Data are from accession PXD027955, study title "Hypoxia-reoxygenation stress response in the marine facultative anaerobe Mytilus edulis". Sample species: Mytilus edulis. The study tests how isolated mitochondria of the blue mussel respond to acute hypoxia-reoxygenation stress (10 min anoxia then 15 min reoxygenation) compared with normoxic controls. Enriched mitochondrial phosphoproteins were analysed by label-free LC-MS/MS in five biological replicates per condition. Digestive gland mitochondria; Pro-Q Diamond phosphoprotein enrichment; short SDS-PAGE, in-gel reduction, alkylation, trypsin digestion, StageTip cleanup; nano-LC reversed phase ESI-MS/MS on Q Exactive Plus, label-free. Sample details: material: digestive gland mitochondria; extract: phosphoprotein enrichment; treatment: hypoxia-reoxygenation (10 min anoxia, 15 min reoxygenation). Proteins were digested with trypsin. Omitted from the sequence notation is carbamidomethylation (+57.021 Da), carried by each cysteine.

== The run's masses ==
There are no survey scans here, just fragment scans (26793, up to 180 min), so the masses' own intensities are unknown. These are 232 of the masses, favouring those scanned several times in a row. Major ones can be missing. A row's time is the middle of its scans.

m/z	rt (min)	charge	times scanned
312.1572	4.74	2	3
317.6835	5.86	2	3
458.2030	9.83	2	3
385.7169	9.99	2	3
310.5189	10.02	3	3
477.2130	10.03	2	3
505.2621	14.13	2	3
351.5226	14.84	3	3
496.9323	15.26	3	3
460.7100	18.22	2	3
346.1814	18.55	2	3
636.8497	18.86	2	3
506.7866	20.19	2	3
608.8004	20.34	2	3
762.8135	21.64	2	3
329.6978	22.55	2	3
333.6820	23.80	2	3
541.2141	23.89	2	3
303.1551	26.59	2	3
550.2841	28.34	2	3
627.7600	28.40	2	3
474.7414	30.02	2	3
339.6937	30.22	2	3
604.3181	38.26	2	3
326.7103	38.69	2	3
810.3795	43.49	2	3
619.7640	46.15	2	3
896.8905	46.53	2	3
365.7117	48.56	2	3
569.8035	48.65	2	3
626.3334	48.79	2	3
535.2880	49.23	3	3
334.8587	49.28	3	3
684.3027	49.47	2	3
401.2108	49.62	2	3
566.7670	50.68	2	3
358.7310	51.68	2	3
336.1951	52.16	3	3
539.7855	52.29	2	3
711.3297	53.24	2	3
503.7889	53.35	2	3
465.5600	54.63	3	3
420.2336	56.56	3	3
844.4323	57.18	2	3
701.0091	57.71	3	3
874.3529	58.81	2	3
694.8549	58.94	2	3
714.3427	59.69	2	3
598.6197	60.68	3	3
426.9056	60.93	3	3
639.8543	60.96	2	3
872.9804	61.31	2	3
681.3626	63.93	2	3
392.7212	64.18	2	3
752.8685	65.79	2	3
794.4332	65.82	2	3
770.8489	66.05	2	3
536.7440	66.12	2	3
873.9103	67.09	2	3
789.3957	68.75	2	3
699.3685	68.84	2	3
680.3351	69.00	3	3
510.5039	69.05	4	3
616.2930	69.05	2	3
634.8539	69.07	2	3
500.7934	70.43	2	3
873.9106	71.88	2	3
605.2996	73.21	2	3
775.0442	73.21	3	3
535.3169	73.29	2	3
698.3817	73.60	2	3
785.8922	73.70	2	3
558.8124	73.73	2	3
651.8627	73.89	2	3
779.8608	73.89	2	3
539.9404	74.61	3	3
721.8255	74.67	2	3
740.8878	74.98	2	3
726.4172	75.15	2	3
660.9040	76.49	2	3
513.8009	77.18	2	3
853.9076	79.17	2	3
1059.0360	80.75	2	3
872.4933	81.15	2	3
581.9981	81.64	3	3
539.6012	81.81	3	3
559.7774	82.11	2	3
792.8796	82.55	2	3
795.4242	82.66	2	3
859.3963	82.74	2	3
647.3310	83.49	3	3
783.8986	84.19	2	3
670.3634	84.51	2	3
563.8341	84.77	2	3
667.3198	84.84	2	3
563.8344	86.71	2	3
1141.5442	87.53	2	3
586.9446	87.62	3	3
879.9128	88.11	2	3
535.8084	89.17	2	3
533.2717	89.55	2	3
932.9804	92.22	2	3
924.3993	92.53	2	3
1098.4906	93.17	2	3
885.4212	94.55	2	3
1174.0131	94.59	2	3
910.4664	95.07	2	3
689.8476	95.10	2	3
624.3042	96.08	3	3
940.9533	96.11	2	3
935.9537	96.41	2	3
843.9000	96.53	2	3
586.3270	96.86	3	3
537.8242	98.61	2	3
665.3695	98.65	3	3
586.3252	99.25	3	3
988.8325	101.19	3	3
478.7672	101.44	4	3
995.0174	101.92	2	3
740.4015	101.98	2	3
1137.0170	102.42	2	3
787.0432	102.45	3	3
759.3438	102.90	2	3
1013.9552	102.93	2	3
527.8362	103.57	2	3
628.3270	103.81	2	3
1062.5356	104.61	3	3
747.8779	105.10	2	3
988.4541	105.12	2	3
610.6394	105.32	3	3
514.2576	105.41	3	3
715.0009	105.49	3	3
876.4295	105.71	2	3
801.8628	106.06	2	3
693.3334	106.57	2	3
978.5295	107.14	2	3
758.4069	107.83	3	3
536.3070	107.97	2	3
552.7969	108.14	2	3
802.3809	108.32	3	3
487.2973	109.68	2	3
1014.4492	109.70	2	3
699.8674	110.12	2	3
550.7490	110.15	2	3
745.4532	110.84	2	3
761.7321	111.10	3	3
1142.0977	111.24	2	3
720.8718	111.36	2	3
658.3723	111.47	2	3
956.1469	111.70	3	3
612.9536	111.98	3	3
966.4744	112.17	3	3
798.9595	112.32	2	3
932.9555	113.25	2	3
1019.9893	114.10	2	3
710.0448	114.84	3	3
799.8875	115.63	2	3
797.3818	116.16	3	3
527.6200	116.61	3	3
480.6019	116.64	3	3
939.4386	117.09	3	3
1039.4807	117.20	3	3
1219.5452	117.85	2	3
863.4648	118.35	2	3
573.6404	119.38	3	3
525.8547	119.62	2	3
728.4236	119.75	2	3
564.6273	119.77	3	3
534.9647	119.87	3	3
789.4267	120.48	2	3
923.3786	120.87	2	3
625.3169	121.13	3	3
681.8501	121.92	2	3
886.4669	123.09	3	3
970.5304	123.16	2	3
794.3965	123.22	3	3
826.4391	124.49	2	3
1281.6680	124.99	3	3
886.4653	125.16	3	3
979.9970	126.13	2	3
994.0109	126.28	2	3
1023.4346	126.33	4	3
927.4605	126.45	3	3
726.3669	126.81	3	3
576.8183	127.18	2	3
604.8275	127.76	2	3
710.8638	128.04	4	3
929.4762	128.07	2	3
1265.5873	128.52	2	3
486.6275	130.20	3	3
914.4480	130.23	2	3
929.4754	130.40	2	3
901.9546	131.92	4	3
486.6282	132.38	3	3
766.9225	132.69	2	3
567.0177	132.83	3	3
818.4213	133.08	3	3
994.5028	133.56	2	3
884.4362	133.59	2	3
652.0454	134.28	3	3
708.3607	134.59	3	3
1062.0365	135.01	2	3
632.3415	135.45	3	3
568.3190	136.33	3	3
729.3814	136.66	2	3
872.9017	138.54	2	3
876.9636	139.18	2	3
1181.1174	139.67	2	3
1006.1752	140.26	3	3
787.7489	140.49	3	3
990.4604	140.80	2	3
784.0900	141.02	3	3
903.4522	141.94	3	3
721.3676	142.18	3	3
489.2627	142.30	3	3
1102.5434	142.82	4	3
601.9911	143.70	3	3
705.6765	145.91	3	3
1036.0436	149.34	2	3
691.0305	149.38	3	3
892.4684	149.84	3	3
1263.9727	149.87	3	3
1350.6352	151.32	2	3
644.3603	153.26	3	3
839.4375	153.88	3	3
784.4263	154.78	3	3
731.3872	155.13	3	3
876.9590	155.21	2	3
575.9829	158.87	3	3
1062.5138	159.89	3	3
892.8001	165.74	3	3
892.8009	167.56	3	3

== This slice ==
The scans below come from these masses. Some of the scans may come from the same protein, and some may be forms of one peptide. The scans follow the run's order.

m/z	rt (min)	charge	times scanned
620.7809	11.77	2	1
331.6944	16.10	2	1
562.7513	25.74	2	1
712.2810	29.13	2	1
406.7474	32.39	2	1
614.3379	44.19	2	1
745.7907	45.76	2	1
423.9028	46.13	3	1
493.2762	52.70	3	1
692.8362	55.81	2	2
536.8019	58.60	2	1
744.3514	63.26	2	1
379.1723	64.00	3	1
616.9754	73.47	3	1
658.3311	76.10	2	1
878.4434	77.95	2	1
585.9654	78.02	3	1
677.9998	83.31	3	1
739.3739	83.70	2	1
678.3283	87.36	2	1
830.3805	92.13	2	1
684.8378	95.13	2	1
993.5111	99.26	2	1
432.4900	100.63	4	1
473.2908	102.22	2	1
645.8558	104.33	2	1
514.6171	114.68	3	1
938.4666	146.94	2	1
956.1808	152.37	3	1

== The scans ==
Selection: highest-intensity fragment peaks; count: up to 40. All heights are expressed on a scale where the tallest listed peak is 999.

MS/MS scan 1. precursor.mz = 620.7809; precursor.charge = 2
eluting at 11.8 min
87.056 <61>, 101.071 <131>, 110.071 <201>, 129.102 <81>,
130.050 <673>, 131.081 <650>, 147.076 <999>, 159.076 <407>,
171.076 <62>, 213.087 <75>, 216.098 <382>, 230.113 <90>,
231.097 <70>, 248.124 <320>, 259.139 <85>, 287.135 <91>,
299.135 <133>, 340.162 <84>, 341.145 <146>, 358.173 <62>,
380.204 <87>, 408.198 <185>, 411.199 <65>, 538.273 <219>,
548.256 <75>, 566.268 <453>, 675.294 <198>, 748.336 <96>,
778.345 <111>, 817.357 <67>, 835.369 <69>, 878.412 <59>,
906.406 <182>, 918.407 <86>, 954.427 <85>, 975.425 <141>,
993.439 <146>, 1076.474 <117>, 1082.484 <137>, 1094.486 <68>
Interpreted peaks: nothing assigned
ID: none found

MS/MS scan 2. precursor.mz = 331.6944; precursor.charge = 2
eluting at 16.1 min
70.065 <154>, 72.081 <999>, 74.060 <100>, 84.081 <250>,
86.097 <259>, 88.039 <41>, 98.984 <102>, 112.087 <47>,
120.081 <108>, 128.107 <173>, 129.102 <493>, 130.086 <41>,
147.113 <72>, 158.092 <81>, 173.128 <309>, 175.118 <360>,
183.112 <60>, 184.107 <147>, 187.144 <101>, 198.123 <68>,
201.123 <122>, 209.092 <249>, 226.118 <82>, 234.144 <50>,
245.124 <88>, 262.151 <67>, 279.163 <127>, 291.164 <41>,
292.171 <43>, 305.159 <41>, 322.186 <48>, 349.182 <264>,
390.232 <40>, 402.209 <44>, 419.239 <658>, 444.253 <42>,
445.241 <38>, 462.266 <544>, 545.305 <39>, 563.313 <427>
Interpreted peaks: 147.113 is y1; 291.164 is y3; 390.232 is y4; 129.102 is y1-H2O; 130.086 is y1-NH3; 198.123 is b2-H2O; 72.081 is immonium V; 84.081 is immonium K-NH3
ID: KSGVSGK
Match probability: 50%
Source protein: MTMR10_11_12 (MEDL_19176, A0A8S3RDG2), if the peptide is right

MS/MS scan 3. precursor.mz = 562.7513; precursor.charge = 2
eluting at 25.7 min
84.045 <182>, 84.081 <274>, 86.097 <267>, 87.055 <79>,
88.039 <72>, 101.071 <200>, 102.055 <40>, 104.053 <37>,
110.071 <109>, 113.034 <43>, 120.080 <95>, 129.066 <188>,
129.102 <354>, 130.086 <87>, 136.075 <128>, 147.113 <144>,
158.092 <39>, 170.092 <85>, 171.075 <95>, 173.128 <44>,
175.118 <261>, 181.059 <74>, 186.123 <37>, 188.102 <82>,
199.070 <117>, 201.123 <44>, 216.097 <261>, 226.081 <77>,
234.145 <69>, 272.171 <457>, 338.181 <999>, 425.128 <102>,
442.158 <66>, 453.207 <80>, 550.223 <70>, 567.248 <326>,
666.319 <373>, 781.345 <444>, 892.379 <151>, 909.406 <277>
Interpreted peaks: 175.118 is y1; 338.181 is y2; 453.207 is y3; 567.248 is y4; 666.319 is y5; 781.345 is y6; 909.406 is y7; 216.097 is b2; 158.092 is y1-NH3; 550.223 is y4-NH3; 892.379 is y7-NH3; 199.070 is b2-NH3; 442.158 is b4-NH3; 188.102 is a2; 84.045 is immonium Q-NH3; 87.055 is immonium N; 88.039 is immonium D; 101.071 is immonium Q; 136.075 is immonium Y
ID: TNQDVNDYR
Match probability: 99%
Source protein: TRPM2 (MEDL_43346, A0A8S3TJJ3)

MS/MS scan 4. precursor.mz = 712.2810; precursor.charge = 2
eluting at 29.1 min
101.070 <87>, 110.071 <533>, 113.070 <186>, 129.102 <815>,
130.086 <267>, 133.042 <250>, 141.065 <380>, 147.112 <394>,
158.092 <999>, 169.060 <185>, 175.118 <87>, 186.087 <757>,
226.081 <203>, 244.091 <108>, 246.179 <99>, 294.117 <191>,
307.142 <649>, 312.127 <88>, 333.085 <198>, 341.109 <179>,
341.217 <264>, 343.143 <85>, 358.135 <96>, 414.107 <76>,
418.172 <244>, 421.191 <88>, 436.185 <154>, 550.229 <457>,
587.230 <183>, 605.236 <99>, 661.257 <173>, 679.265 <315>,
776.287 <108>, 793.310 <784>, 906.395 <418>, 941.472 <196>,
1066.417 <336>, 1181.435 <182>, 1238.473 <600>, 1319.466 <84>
Interpreted peaks: 147.112 is y1; 307.142 is y2; 436.185 is y3; 550.229 is y4; 679.265 is y5; 793.310 is y6; 906.395 is y7; 1066.417 is y8; 1238.473 is y10; 186.087 is b2; 358.135 is b4; 129.102 is y1-H2O; 130.086 is y1-NH3; 418.172 is y3-H2O; 661.257 is y5-H2O; 776.287 is y6-NH3; 169.060 is b2-NH3; 226.081 is b3-NH3; 341.109 is b4-NH3; 158.092 is a2; 244.091 is int. NE; 333.085 is int. GDC; 133.042 is immonium C(cam)
ID: NAGDCLNENECK
Match probability: 99%
Source protein: Leucine-rich repeat-containing protein 59 (MEDL_29533, A0A8S3SCM0)

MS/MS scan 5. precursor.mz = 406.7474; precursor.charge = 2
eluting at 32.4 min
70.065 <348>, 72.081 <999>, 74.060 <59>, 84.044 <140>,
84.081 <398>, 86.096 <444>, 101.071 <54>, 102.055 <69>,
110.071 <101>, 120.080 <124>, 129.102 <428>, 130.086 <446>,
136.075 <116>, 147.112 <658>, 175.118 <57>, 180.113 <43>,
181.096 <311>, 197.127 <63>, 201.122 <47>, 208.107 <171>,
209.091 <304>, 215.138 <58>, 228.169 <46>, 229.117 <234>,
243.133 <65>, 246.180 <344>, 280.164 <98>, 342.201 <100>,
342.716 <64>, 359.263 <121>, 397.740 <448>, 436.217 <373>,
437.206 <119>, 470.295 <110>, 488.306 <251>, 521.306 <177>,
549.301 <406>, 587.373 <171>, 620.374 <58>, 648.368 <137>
Interpreted peaks: 147.112 is y1; 246.180 is y2; 359.263 is y3; 488.306 is y4; 587.373 is y5; 342.716 is y6++; 129.102 is y1-H2O; 130.086 is y1-NH3; 228.169 is y2-H2O; 470.295 is y4-H2O; 208.107 is b2-H2O; 209.091 is b2-NH3; 436.217 is b4-H2O; 437.206 is b4-NH3; 549.301 is b5-H2O; 648.368 is b6-H2O; 101.071 is a1; 397.740 is precursor-H2O++; 197.127 is int. PV; 201.122 is int. VE-CO; 215.138 is int. EI-CO; 229.117 is int. VE; 243.133 is int. EI; 342.201 is int. VEI; 70.065 is immonium P; 72.081 is immonium V; 84.044 is immonium E-H2O; 84.081 is immonium K-NH3; 86.096 is immonium L/I; 102.055 is immonium E
ID: QPVEIVK
Match probability: 99%
Source protein: Uncharacterized protein (MEDL_41114, A0A8S3T3F1)

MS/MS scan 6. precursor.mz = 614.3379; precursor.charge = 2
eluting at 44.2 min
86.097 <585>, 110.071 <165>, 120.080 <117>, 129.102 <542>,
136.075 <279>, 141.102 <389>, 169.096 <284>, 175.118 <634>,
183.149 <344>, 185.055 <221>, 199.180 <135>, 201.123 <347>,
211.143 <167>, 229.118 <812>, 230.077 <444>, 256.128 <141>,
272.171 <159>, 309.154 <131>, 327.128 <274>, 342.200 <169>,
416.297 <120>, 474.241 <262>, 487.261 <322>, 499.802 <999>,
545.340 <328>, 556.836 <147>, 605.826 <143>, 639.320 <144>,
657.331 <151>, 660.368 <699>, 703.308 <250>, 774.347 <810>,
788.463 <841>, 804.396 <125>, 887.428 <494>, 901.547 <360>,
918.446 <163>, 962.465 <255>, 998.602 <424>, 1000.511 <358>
Interpreted peaks: 175.118 is y1; 416.297 is y3; 545.340 is y4; 660.368 is y5; 788.463 is y6; 901.547 is y7; 998.602 is y8; 499.802 is y8++; 230.077 is b2; 327.128 is b3; 605.826 is precursor-NH3++; 183.149 is int. PL-CO; 211.143 is int. PL; 86.097 is immonium L/I
ID: DNPLKDELKR
Match probability: 99%
Source protein: Leucine-rich repeat-containing protein 59 (MEDL_29533, A0A8S3SCM0)
Probable co-eluting peptide: VEIIANDQGNR [z=2] - 229.118 is b2; 342.200 is b3; 474.241 is y4; 703.308 is y6; 774.347 is y7; 887.428 is y8; 1000.511 is y9

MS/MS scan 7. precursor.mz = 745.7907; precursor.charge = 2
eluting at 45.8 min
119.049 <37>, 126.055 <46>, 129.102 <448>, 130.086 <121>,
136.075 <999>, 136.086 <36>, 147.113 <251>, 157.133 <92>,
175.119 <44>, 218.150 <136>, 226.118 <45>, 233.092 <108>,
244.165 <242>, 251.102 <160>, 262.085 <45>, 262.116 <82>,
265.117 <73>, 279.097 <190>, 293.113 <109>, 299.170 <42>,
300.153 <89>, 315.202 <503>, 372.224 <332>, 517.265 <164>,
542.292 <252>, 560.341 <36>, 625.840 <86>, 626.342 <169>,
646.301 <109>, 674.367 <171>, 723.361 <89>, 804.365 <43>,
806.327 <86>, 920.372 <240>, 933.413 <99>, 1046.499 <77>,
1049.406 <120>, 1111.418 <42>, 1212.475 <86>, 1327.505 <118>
Interpreted peaks: 147.113 is y1; 218.150 is y2; 315.202 is y3; 517.265 is y5; 646.301 is y6; 806.327 is y7; 920.372 is y8; 1049.406 is y9; 1212.475 is y10; 1327.505 is y11; 279.097 is b2; 129.102 is y1-H2O; 130.086 is y1-NH3; 251.102 is a2; 265.117 is int. YE-CO; 293.113 is int. YE; 136.075 is immonium Y
ID: YDYENCESDPAK
Match probability: 99%
Source protein: phosphoglucomutase (alpha-D-glucose-1,6-bisphosphate-dependent) (MEDL_30692, A0A8S3S8I1)

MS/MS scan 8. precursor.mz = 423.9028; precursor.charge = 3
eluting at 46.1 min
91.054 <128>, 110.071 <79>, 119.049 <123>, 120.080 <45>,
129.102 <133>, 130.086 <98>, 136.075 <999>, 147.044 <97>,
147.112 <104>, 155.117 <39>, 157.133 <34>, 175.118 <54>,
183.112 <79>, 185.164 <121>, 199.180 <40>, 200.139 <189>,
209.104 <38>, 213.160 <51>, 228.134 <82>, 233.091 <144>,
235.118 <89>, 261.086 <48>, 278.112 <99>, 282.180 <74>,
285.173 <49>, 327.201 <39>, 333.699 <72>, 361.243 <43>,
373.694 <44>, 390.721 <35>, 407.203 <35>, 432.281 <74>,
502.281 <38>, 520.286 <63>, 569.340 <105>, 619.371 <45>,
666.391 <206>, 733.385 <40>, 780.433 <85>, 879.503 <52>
Interpreted peaks: 147.112 is y1; 361.243 is y3; 432.281 is y4; 569.340 is y5; 285.173 is y5++; 666.391 is y6; 333.699 is y6++; 780.433 is y7; 390.721 is y7++; 879.503 is y8; 278.112 is b2; 129.102 is y1-H2O; 130.086 is y1-NH3; 261.086 is b2-NH3; 185.164 is int. LV-CO; 200.139 is int. NL-CO; 209.104 is int. HA; 213.160 is int. LV; 228.134 is int. NL; 235.118 is int. PH; 327.201 is int. NLV; 407.203 is int. PHAT; 520.286 is int. PHATI; 110.071 is immonium H; 136.075 is immonium Y
ID: YNLVNPHATIK
Match probability: 99%
Source protein: Uncharacterized protein (MEDL_26751, A0A8S3S0T1)

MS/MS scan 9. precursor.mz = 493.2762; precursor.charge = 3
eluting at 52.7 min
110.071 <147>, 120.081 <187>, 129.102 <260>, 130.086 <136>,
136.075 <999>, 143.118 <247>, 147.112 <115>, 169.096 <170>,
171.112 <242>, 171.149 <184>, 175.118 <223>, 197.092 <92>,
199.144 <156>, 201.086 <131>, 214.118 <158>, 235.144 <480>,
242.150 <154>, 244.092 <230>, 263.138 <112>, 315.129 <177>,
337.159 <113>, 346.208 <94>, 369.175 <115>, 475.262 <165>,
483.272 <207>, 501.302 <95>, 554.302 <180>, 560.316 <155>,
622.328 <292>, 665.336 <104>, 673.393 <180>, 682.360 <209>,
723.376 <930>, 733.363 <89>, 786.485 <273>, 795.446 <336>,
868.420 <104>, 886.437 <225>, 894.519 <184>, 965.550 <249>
Interpreted peaks: 147.112 is y1; 346.208 is y3; 483.272 is y4; 554.302 is y5; 682.360 is y6; 795.446 is y7; 894.519 is y8; 965.550 is y9; 214.118 is b2; 129.102 is y1-H2O; 130.086 is y1-NH3; 665.336 is y6-NH3; 197.092 is b2-NH3; 622.328 is b12-NH3++; 242.150 is int. AVA; 315.129 is int. NEA; 337.159 is int. QAH; 110.071 is immonium H
ID: VNEAVAVLQAHQAK
Match probability: 99%
Source protein: Polyadenylate-binding protein (MEDL_46622, A0A8S3TYX2)

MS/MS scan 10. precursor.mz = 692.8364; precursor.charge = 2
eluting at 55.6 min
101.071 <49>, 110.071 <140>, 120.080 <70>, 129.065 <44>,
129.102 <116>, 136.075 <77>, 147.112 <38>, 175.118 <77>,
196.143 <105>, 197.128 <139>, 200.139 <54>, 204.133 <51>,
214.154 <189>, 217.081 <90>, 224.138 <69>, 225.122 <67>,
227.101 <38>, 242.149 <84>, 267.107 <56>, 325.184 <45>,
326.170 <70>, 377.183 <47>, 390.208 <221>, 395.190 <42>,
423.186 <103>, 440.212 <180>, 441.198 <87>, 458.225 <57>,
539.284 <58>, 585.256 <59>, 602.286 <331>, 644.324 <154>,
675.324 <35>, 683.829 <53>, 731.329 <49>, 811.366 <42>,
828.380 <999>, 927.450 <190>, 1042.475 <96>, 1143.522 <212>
Interpreted peaks: 175.118 is y1; 390.208 is y3; 602.286 is y5; 731.329 is y6; 828.380 is y7; 927.450 is y8; 1042.475 is y9; 1143.522 is y10; 242.149 is b2; 458.225 is b4; 585.256 is y5-NH3; 224.138 is b2-H2O; 225.122 is b2-NH3; 325.184 is b3-H2O; 326.170 is b3-NH3; 440.212 is b4-H2O; 441.198 is b4-NH3; 539.284 is b5-H2O; 101.071 is a1; 214.154 is a2; 683.829 is precursor-H2O++; 197.128 is int. VP; 217.081 is int. TD; 227.101 is int. PE
ID: QLTDVPEPDSQR
Match probability: 99%
Source protein: CYP20A (MEDL_27626, A0A8S3RXN7)

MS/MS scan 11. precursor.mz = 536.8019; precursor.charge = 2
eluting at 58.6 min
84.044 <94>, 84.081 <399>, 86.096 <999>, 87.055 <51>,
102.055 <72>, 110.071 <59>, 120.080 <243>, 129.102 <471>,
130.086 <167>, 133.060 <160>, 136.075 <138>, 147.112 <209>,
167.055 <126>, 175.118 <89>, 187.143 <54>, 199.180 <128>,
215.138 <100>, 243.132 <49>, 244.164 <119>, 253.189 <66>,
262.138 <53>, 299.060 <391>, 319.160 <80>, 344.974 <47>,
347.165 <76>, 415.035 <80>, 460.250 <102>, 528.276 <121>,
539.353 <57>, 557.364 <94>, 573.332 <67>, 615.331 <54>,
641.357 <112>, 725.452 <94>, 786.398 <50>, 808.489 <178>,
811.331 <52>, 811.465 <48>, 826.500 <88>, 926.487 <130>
Interpreted peaks: 147.112 is y1; 262.138 is y2; 319.160 is y3; 528.276 is b4; 641.357 is b5; 811.465 is b7; 926.487 is b8; 129.102 is y1-H2O; 130.086 is y1-NH3; 102.055 is a1; 84.044 is immonium E-H2O; 84.081 is immonium K-NH3; 86.096 is immonium L/I
ID: ERLEILGDK
Match probability: 98%
Source protein: Polyadenylate-binding protein (MEDL_46622, A0A8S3TYX2)

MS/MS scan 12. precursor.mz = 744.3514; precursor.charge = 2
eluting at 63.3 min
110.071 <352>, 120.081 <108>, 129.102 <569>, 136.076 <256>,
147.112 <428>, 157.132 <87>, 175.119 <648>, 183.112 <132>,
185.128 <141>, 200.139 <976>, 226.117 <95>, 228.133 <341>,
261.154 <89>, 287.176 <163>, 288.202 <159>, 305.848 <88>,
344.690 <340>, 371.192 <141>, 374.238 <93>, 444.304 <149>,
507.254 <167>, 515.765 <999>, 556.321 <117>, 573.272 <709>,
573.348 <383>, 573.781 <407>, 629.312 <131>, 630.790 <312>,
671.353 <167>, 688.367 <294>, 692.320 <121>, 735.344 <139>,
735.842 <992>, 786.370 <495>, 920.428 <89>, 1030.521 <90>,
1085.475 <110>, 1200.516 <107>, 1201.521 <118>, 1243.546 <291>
Interpreted peaks: 175.119 is y1; 288.202 is y2; 444.304 is y3; 573.348 is y4; 688.367 is y5; 1030.521 is y8; 515.765 is y8++; 573.272 is y9++; 630.790 is y10++; 228.133 is b2; 1200.516 is b10; 556.321 is y4-NH3; 671.353 is y5-NH3; 786.370 is y6-NH3; 507.254 is y8-NH3++; 1243.546 is y10-NH3; 200.139 is a2; 735.344 is precursor-H2O++; 735.842 is precursor-NH3++; 1201.521 is b10 M+1
ID: NLDDNIDDERLR
Match probability: 90%
Source protein: Polyadenylate-binding protein (MEDL_46622, A0A8S3TYX2)

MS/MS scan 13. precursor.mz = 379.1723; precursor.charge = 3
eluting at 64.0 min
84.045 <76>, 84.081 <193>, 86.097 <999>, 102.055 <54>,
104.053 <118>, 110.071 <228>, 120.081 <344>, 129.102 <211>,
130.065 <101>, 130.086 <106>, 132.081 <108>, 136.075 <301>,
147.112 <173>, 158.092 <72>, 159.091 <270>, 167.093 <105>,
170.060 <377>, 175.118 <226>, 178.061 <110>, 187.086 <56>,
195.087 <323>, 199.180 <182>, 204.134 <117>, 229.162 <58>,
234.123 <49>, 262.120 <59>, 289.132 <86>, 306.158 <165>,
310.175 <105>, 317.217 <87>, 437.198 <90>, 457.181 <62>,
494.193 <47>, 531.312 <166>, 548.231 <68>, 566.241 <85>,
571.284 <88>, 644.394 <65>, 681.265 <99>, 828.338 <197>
Interpreted peaks: 175.118 is y1; 306.158 is y2; 437.198 is y3; 566.241 is y4; 681.265 is y5; 828.338 is y6; 158.092 is y1-NH3; 289.132 is y2-NH3; 548.231 is y4-H2O; 167.093 is int. GH-CO; 195.087 is int. GH; 457.181 is int. GHFD; 84.045 is immonium E-H2O; 86.097 is immonium L/I; 102.055 is immonium E; 104.053 is immonium M; 110.071 is immonium H; 120.081 is immonium F
ID: LGHFDEMMR
Match probability: 99%
Source protein: COP9 signalosome complex subunit 2 (MEDL_5349, A0A8S3Q247)

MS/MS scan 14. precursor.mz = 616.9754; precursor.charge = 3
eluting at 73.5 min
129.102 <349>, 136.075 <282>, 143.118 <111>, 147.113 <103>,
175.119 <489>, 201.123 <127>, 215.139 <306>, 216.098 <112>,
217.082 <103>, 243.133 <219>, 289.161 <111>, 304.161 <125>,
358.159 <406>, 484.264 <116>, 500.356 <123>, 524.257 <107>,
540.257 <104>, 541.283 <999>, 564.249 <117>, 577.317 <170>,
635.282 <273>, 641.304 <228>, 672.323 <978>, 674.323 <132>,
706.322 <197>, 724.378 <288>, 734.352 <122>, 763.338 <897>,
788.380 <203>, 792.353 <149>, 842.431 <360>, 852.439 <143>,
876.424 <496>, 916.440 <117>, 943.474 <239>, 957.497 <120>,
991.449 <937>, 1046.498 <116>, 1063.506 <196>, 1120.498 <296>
Interpreted peaks: 175.119 is y1; 484.264 is y4; 541.283 is y5; 672.323 is y6; 842.431 is y8; 943.474 is y9; 216.098 is b2; 792.353 is b7; 1063.506 is b10; 524.257 is y5-NH3; 674.323 is b13-NH3++
ID: TNDGKFEITGIMGTAHR as its M+1 isotope
Match probability: 99%
Source protein: Uncharacterized protein (MEDL_26751, A0A8S3S0T1)

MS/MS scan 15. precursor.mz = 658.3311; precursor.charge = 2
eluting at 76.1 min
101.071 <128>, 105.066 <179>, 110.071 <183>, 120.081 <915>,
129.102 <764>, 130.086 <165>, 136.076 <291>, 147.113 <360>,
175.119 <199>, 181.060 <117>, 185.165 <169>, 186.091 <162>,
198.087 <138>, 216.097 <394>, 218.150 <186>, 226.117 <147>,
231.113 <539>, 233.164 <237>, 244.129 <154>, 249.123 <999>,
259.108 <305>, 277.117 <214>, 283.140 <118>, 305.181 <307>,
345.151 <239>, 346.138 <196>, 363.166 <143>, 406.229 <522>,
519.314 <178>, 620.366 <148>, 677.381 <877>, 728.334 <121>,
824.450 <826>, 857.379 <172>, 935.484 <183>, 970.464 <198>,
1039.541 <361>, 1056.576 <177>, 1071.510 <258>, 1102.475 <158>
Interpreted peaks: 147.113 is y1; 218.150 is y2; 305.181 is y3; 406.229 is y4; 519.314 is y5; 620.366 is y6; 677.381 is y7; 824.450 is y8; 1039.541 is y10; 277.117 is b2; 129.102 is y1-H2O; 130.086 is y1-NH3; 935.484 is y9-NH3; 259.108 is b2-H2O; 346.138 is b3-H2O; 249.123 is a2; 198.087 is int. SQ-H2O; 216.097 is int. SQ; 363.166 is int. FSQ; 101.071 is immonium Q; 120.081 is immonium F
ID: EFSQFGTITSAK
Match probability: 99%
Source protein: Polyadenylate-binding protein (MEDL_46622, A0A8S3TYX2)

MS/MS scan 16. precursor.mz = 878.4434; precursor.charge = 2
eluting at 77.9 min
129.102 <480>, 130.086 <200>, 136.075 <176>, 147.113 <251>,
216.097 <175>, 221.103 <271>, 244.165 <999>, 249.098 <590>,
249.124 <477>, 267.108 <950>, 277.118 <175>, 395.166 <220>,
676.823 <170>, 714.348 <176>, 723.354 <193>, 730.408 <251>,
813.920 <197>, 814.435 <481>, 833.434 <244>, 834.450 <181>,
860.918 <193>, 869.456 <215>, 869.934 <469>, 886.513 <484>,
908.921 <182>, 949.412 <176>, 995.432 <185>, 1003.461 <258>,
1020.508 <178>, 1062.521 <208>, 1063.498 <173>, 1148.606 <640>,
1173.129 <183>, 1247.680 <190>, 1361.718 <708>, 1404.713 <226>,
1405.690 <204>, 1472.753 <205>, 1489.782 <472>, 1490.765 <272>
Interpreted peaks: 147.113 is y1; 730.408 is y6; 886.513 is y7; 1148.606 is y9; 1247.680 is y10; 1361.718 is y11; 1489.782 is y12; 813.920 is y13++; 267.108 is b2; 395.166 is b3; 129.102 is y1-H2O; 130.086 is y1-NH3; 1472.753 is y12-NH3; 249.098 is b2-H2O; 869.934 is precursor-NH3++
ID: EHQNVFDRPPELFK
Match probability: 99%
Source protein: CYP20A (MEDL_27626, A0A8S3RXN7)

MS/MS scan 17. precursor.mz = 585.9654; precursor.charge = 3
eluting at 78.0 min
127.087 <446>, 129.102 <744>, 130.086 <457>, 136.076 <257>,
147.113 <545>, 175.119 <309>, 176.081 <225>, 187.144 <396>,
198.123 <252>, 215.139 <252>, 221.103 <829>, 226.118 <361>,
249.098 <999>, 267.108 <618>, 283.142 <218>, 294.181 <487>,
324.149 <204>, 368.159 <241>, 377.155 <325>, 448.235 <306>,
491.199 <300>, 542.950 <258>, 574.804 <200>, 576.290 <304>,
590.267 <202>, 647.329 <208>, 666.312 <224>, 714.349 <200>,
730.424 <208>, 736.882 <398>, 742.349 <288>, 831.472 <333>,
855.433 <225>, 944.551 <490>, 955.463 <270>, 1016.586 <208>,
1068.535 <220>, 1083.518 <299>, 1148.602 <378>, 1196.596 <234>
The same neutral mass as scan 16, at another charge and at about the same time. Shared peaks include scan 16's b2, y1, y6 and y9.
Interpreted peaks: 147.113 is y1; 294.181 is y2; 730.424 is y6; 1148.602 is y9; 574.804 is y9++; 542.950 is y13+++; 267.108 is b2; 129.102 is y1-H2O; 130.086 is y1-NH3; 736.882 is y12-NH3++; 249.098 is b2-H2O; 377.155 is b3-H2O; 491.199 is b4-H2O; 590.267 is b5-H2O; 666.312 is b11-H2O++
ID: EHQNVFDRPPELFK
Match probability: 90%
Source protein: CYP20A (MEDL_27626, A0A8S3RXN7)

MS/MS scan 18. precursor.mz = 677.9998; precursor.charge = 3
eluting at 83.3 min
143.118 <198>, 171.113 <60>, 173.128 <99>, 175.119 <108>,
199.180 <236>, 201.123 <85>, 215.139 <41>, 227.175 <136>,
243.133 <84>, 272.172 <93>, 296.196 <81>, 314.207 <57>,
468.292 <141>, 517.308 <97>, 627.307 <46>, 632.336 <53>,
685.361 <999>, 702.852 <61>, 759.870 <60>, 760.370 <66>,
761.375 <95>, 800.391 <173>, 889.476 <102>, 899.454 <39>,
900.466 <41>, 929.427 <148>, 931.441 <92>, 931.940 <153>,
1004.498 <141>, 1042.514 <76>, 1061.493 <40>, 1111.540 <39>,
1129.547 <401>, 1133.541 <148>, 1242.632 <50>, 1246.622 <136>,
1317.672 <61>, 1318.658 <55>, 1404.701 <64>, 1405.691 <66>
Interpreted peaks: 175.119 is y1; 517.308 is y4; 632.336 is y5; 761.375 is y6; 889.476 is y7; 1004.498 is y8; 1133.541 is y9; 1246.622 is y10; 1317.672 is y11; 1404.701 is y12; 702.852 is y12++; 759.870 is y13++; 931.441 is y16++; 171.113 is b2; 899.454 is b9; 929.427 is b17++; 627.307 is b12-H2O++; 143.118 is a2; 760.370 is y13++ M+1; 931.940 is y16++ M+1
ID: AVDDLNSALEDKEDLTQR
Match probability: 99%
Source protein: HOOK3 (MEDL_8673, A0A8S3Q9F9)
Probable co-eluting peptide: ILSLEDPGAVGER [z=2] - 227.175 is b2; 314.207 is b3; 685.361 is y7; 800.391 is y8; 1042.514 is y10; 1129.547 is y11; 1242.632 is y12

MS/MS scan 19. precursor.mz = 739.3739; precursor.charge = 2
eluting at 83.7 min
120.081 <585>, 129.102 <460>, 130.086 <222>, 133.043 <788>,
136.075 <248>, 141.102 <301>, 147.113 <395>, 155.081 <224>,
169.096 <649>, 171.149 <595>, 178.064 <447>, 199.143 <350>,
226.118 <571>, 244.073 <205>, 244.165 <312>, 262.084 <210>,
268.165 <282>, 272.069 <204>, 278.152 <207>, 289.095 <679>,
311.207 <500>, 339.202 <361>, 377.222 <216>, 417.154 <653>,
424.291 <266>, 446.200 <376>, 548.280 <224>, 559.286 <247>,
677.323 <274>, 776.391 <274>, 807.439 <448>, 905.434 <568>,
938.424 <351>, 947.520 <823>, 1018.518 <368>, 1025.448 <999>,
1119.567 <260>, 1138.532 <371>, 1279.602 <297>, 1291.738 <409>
Interpreted peaks: 147.113 is y1; 548.280 is y4; 677.323 is y5; 776.391 is y6; 905.434 is y7; 1018.518 is y8; 1119.567 is y9; 1279.602 is y10; 199.143 is b2; 129.102 is y1-H2O; 130.086 is y1-NH3; 171.149 is a2; 133.043 is immonium C(cam)
ID: VVCTIEVENWTK
Match probability: 99%
Source protein: Uncharacterized protein (MEDL_26751, A0A8S3S0T1)

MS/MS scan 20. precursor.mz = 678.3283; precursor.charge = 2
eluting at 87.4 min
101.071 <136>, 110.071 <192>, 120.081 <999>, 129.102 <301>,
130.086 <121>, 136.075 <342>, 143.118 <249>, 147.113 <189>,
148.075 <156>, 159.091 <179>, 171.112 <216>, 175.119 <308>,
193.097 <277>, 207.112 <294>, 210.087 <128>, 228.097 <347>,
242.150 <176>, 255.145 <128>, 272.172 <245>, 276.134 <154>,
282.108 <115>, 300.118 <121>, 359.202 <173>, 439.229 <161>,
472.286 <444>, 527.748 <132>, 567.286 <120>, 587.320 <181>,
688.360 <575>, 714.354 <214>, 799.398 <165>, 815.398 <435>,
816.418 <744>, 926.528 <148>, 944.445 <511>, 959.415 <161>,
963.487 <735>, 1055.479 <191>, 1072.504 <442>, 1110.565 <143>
Interpreted peaks: 175.119 is y1; 272.172 is y2; 359.202 is y3; 472.286 is y4; 587.320 is y5; 688.360 is y6; 816.418 is y7; 963.487 is y8; 1110.565 is y9; 255.145 is y2-NH3; 799.398 is y7-NH3; 228.097 is b3-H2O; 276.134 is int. FQ; 101.071 is immonium Q; 120.081 is immonium F
ID: ASSFFQTDLSPR
Match probability: 90%
Source protein: MTMR10_11_12 (MEDL_19176, A0A8S3RDG2)

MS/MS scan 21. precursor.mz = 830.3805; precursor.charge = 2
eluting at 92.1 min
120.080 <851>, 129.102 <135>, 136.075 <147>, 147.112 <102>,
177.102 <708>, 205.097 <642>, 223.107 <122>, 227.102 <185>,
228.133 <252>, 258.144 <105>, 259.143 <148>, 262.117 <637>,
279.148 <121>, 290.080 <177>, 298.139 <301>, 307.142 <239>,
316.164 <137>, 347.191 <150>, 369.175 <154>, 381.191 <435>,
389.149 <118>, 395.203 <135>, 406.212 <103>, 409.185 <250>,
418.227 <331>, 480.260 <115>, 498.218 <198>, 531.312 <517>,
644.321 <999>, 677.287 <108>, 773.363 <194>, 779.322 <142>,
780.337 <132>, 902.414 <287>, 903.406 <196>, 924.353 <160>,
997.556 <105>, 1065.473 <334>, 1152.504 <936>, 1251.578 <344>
Interpreted peaks: 147.112 is y1; 347.191 is y3; 418.227 is y4; 644.321 is y6; 773.363 is y7; 902.414 is y8; 1065.473 is y9; 1152.504 is y10; 1251.578 is y11; 205.097 is b2; 262.117 is b3; 409.185 is b4; 129.102 is y1-H2O; 258.144 is y2-H2O; 177.102 is a2; 381.191 is a4; 227.102 is int. EP; 298.139 is int. PEA; 369.175 is int. PEAA; 498.218 is int. PEAAE; 120.080 is immonium F; 136.075 is immonium Y
ID: GFGFVSYEEPEAAEK
Match probability: 99%
Source protein: Polyadenylate-binding protein (MEDL_46622, A0A8S3TYX2)

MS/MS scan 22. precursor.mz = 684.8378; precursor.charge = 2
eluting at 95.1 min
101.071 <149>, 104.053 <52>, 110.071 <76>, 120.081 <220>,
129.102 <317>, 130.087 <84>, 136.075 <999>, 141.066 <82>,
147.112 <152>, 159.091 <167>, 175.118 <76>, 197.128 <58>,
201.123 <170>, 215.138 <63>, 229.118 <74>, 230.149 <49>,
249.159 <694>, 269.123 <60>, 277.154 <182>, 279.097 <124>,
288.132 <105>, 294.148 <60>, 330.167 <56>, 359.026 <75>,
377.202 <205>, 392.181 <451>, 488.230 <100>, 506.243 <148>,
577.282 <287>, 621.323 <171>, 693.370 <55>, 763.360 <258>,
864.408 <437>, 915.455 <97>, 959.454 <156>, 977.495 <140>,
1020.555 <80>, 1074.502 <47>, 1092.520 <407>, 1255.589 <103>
Interpreted peaks: 147.112 is y1; 377.202 is y3; 506.243 is y4; 577.282 is y5; 763.360 is y6; 864.408 is y7; 977.495 is y8; 1092.520 is y9; 1255.589 is y10; 277.154 is b2; 392.181 is b3; 129.102 is y1-H2O; 130.087 is y1-NH3; 488.230 is y4-H2O; 1074.502 is y9-H2O; 249.159 is a2; 197.128 is int. IT-H2O; 201.123 is int. DI-CO; 215.138 is int. IT; 229.118 is int. DI; 279.097 is int. YD; 288.132 is int. TW; 330.167 is int. DIT; 136.075 is immonium Y; 159.091 is immonium W
ID: LYDITWAETEK
Match probability: 99%
Source protein: CYP20A (MEDL_27626, A0A8S3RXN7)

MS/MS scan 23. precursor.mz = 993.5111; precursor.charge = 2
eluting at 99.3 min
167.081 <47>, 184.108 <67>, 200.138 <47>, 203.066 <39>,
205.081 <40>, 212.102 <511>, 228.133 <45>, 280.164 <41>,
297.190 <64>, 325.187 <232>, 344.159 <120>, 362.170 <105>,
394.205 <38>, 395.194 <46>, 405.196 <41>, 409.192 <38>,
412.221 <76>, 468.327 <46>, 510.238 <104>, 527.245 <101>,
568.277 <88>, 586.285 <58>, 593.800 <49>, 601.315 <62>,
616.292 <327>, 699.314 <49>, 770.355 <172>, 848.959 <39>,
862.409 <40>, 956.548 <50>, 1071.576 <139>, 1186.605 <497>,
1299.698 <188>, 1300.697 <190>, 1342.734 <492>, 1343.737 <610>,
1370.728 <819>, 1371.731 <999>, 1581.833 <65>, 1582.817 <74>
Interpreted peaks: 205.081 is y2; 405.196 is y4; 616.292 is y6; 468.327 is b4; 956.548 is b8; 1071.576 is b9; 1186.605 is b10; 593.800 is b10++; 1299.698 is b11; 1370.728 is b12; 1581.833 is b14; 1342.734 is a12; 325.187 is int. PNI; 527.245 is int. PNISD; 1300.697 is b11 M+1; 1343.737 is a12 M+1; 1371.731 is b12 M+1
ID: VIVRPVYEDDLAPNISDA
Match probability: 90%
Source protein: Uncharacterized protein (MEDL_26751, A0A8S3S0T1)

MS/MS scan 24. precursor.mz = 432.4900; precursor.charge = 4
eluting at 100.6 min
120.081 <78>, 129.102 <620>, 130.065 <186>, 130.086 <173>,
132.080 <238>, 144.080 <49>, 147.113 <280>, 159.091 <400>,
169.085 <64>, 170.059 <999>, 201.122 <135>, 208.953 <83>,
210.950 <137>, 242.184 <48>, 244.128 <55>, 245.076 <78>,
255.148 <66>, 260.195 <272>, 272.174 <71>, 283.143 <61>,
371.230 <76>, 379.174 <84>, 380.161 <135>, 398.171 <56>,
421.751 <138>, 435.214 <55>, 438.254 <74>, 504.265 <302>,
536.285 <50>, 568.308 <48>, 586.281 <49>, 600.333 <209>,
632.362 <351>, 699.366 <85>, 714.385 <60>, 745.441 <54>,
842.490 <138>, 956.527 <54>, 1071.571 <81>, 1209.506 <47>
Interpreted peaks: 147.113 is y1; 260.195 is y2; 504.265 is y4; 632.362 is y5; 745.441 is y6; 842.490 is y7; 421.751 is y7++; 956.527 is y8; 1071.571 is y9; 536.285 is y9++; 600.333 is y10++; 438.254 is y11+++; 714.385 is y12++; 129.102 is y1-H2O; 130.086 is y1-NH3; 242.184 is y2-H2O; 371.230 is y3-H2O; 244.128 is y4-NH3++; 272.174 is a2; 245.076 is int. DE; 159.091 is immonium W
ID: WLDLKDNPLKDELK
Match probability: 99%
Source protein: Leucine-rich repeat-containing protein 59 (MEDL_29533, A0A8S3SCM0)

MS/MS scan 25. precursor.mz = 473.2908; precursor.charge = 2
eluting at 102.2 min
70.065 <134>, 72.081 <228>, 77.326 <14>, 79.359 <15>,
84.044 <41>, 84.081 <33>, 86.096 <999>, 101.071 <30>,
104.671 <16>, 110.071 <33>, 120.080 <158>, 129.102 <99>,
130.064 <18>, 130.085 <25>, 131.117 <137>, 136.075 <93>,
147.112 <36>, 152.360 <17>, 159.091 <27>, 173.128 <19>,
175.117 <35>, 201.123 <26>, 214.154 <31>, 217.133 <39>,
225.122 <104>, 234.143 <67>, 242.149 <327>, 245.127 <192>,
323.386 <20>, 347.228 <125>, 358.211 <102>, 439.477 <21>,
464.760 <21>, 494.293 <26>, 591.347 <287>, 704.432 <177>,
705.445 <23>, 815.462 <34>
Interpreted peaks: 147.112 is y1; 234.143 is y2; 347.228 is y3; 494.293 is y4; 591.347 is y5; 704.432 is y6; 242.149 is b2; 129.102 is y1-H2O; 130.085 is y1-NH3; 815.462 is y7-NH3; 225.122 is b2-NH3; 214.154 is a2; 173.128 is int. IS-CO; 201.123 is int. IS; 217.133 is int. PF-CO; 245.127 is int. PF; 358.211 is int. IPF; 70.065 is immonium P; 84.044 is immonium Q-NH3; 84.081 is immonium K-NH3; 86.096 is immonium L/I; 101.071 is immonium Q; 120.080 is immonium F
ID: IQIPFISK
Match probability: 99%
Source protein: COP9 signalosome complex subunit 2 (MEDL_5349, A0A8S3Q247)

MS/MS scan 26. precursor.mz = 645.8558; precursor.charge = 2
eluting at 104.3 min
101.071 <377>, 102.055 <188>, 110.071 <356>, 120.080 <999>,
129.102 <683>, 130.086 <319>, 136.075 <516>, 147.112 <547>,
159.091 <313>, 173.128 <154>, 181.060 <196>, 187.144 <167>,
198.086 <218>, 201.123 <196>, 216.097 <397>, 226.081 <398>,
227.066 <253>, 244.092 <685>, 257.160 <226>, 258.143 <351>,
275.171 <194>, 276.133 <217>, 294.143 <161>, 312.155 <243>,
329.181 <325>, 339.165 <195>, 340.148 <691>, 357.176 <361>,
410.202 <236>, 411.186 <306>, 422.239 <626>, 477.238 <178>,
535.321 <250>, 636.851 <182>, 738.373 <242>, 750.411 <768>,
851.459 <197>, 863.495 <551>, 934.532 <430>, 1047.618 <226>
Interpreted peaks: 147.112 is y1; 275.171 is y2; 422.239 is y3; 535.321 is y4; 750.411 is y6; 863.495 is y7; 934.532 is y8; 1047.618 is y9; 244.092 is b2; 357.176 is b3; 129.102 is y1-H2O; 130.086 is y1-NH3; 257.160 is y2-H2O; 258.143 is y2-NH3; 226.081 is b2-H2O; 227.066 is b2-NH3; 339.165 is b3-H2O; 340.148 is b3-NH3; 410.202 is b4-H2O; 411.186 is b4-NH3; 738.373 is b7-H2O; 851.459 is b8-H2O; 101.071 is a1; 216.097 is a2; 329.181 is a3; 636.851 is precursor-H2O++; 173.128 is int. LS-CO; 201.123 is int. LS; 276.133 is int. FQ; 120.080 is immonium F
ID: QDLALSQIFQK
Match probability: 99%
Source protein: TRPM2 (MEDL_43346, A0A8S3TJJ3)

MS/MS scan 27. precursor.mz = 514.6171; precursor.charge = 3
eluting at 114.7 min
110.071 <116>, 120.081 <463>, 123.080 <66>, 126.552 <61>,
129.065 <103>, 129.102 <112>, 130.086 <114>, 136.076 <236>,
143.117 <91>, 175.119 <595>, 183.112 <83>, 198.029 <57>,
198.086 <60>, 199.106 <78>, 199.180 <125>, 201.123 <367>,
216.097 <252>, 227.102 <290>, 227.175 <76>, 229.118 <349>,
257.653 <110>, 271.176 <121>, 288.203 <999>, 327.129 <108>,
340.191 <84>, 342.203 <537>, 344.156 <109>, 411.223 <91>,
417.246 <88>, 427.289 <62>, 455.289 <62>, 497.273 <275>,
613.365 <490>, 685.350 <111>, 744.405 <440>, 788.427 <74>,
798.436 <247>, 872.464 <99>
Interpreted peaks: nothing assigned
ID: no confident match

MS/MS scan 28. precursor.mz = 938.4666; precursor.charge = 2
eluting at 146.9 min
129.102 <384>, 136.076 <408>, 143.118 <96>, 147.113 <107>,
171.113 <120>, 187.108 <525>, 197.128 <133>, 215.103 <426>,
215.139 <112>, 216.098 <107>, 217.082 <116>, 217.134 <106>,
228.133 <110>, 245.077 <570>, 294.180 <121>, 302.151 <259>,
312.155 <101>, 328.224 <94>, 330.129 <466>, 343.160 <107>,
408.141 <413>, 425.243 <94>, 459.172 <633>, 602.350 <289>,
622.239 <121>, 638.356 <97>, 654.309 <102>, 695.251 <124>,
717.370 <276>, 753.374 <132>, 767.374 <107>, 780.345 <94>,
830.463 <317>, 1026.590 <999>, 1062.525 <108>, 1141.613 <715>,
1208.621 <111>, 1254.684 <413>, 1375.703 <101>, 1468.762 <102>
Interpreted peaks: 147.113 is y1; 602.350 is y5; 717.370 is y6; 830.463 is y7; 1026.590 is y9; 1141.613 is y10; 1254.684 is y11; 215.103 is b2; 330.129 is b3; 459.172 is b4; 622.239 is b5; 129.102 is y1-H2O; 187.108 is a2; 197.128 is int. PV; 217.082 is int. DE-CO; 245.077 is int. DE; 312.155 is int. DPV; 343.160 is int. IDN; 408.141 is int. DEY; 136.076 is immonium Y
ID: DVDEYIDPVIDNVLEK
Match probability: 99%
Source protein: DNAH (MEDL_730, A0A8S3PPL8)

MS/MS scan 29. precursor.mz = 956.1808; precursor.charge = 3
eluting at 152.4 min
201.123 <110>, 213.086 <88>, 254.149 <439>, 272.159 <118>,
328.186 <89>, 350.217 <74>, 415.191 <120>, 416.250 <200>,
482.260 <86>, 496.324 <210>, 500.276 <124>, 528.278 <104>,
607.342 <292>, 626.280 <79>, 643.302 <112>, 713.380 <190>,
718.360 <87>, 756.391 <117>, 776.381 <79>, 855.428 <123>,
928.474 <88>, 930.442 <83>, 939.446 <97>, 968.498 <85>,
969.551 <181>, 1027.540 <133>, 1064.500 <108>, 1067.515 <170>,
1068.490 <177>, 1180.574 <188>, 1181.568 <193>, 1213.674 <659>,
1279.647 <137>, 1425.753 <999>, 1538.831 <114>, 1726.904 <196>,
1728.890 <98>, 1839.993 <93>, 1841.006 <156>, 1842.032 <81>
Interpreted peaks: 496.324 is y4; 969.551 is y8; 1213.674 is y10; 607.342 is y10++; 1425.753 is y12; 713.380 is y12++; 1726.904 is y15; 1839.993 is y16; 272.159 is b3; 500.276 is b5; 928.474 is b9; 1027.540 is b10; 1538.831 is b15; 254.149 is b3-H2O; 482.260 is b5-H2O; 201.123 is int. TV; 213.086 is int. PD; 328.186 is int. VLD; 350.217 is int. LVH; 415.191 is int. SNNV; 718.360 is int. PFCTLV; 1841.006 is y16 M+1
ID: ATVLDLSNNVISTLPDPFCTLVHLVK
Match probability: 90%
Source protein: Leucine-rich repeat-containing protein 59 (MEDL_29533, A0A8S3SCM0)

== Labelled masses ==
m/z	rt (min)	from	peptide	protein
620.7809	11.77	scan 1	unknown	-
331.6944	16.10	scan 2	KSGVSGK (uncertain)	MTMR10_11_12 (A0A8S3RDG2), if the peptide is right
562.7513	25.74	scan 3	TNQDVNDYR	TRPM2 (A0A8S3TJJ3)
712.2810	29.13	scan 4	NAGDCLNENECK	Leucine-rich repeat-containing protein 59 (A0A8S3SCM0)
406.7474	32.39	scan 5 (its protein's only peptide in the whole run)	QPVEIVK	Uncharacterized protein (A0A8S3T3F1) (rests on one peptide)
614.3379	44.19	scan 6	DNPLKDELKR	Leucine-rich repeat-containing protein 59 (A0A8S3SCM0)
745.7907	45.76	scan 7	YDYENCESDPAK	phosphoglucomutase (alpha-D-glucose-1,6-bisphosphate-dependent) (A0A8S3S8I1)
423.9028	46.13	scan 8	YNLVNPHATIK	Uncharacterized protein (A0A8S3S0T1)
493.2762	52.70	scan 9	VNEAVAVLQAHQAK	Polyadenylate-binding protein (A0A8S3TYX2)
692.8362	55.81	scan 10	QLTDVPEPDSQR	CYP20A (A0A8S3RXN7)
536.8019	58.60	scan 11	ERLEILGDK	Polyadenylate-binding protein (A0A8S3TYX2)
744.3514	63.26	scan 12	NLDDNIDDERLR	Polyadenylate-binding protein (A0A8S3TYX2)
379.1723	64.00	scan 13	LGHFDEMMR	COP9 signalosome complex subunit 2 (A0A8S3Q247)
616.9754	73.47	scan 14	TNDGKFEITGIMGTAHR as its M+1 isotope	Uncharacterized protein (A0A8S3S0T1)
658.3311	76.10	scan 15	EFSQFGTITSAK	Polyadenylate-binding protein (A0A8S3TYX2)
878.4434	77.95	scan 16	EHQNVFDRPPELFK	CYP20A (A0A8S3RXN7)
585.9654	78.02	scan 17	EHQNVFDRPPELFK	CYP20A (A0A8S3RXN7)
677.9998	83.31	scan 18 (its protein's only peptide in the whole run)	AVDDLNSALEDKEDLTQR	HOOK3 (A0A8S3Q9F9) (rests on one peptide)
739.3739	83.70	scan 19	VVCTIEVENWTK	Uncharacterized protein (A0A8S3S0T1)
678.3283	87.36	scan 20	ASSFFQTDLSPR	MTMR10_11_12 (A0A8S3RDG2)
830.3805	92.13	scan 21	GFGFVSYEEPEAAEK	Polyadenylate-binding protein (A0A8S3TYX2)
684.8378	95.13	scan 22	LYDITWAETEK	CYP20A (A0A8S3RXN7)
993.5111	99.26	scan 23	VIVRPVYEDDLAPNISDA	Uncharacterized protein (A0A8S3S0T1)
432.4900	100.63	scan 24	WLDLKDNPLKDELK	Leucine-rich repeat-containing protein 59 (A0A8S3SCM0)
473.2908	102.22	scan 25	IQIPFISK	COP9 signalosome complex subunit 2 (A0A8S3Q247)
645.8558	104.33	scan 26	QDLALSQIFQK	TRPM2 (A0A8S3TJJ3)
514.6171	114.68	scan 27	unknown	-
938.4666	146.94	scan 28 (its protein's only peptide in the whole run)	DVDEYIDPVIDNVLEK	DNAH (A0A8S3PPL8) (rests on one peptide)
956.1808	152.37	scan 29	ATVLDLSNNVISTLPDPFCTLVHLVK	Leucine-rich repeat-containing protein 59 (A0A8S3SCM0)

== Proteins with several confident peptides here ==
- Scans 3 and 26: 2 peptides of TRPM2 (MEDL_43346, A0A8S3TJJ3). These scans cover residues 230-238 and 429-439 of its 1274 residues.
- Scans 4, 6, 24 and 29: 4 peptides of Leucine-rich repeat-containing protein 59 (MEDL_29533, A0A8S3SCM0). These scans cover residues 36-61 and 107-133 of its 291 residues.
- Scans 8, 14, 19 and 23: 4 peptides of Uncharacterized protein (MEDL_26751, A0A8S3S0T1). These scans cover residues 40-62, 170-186 and 191-208 of its 215 residues.
- Scans 9, 11, 12, 15 and 21: 5 peptides of Polyadenylate-binding protein (MEDL_46622, A0A8S3TYX2). These scans cover residues 182-190, 236-250, 304-315, 317-328 and 624-637 of its 647 residues.
- Scans 10, 16, 17 and 22: 3 peptides of CYP20A (MEDL_27626, A0A8S3RXN7). These scans cover residues 89-102 and 199-221 of its 468 residues.
- Scans 13 and 25: 2 peptides of COP9 signalosome complex subunit 2 (MEDL_5349, A0A8S3Q247). These scans cover residues 76-84 and 363-370 of its 436 residues.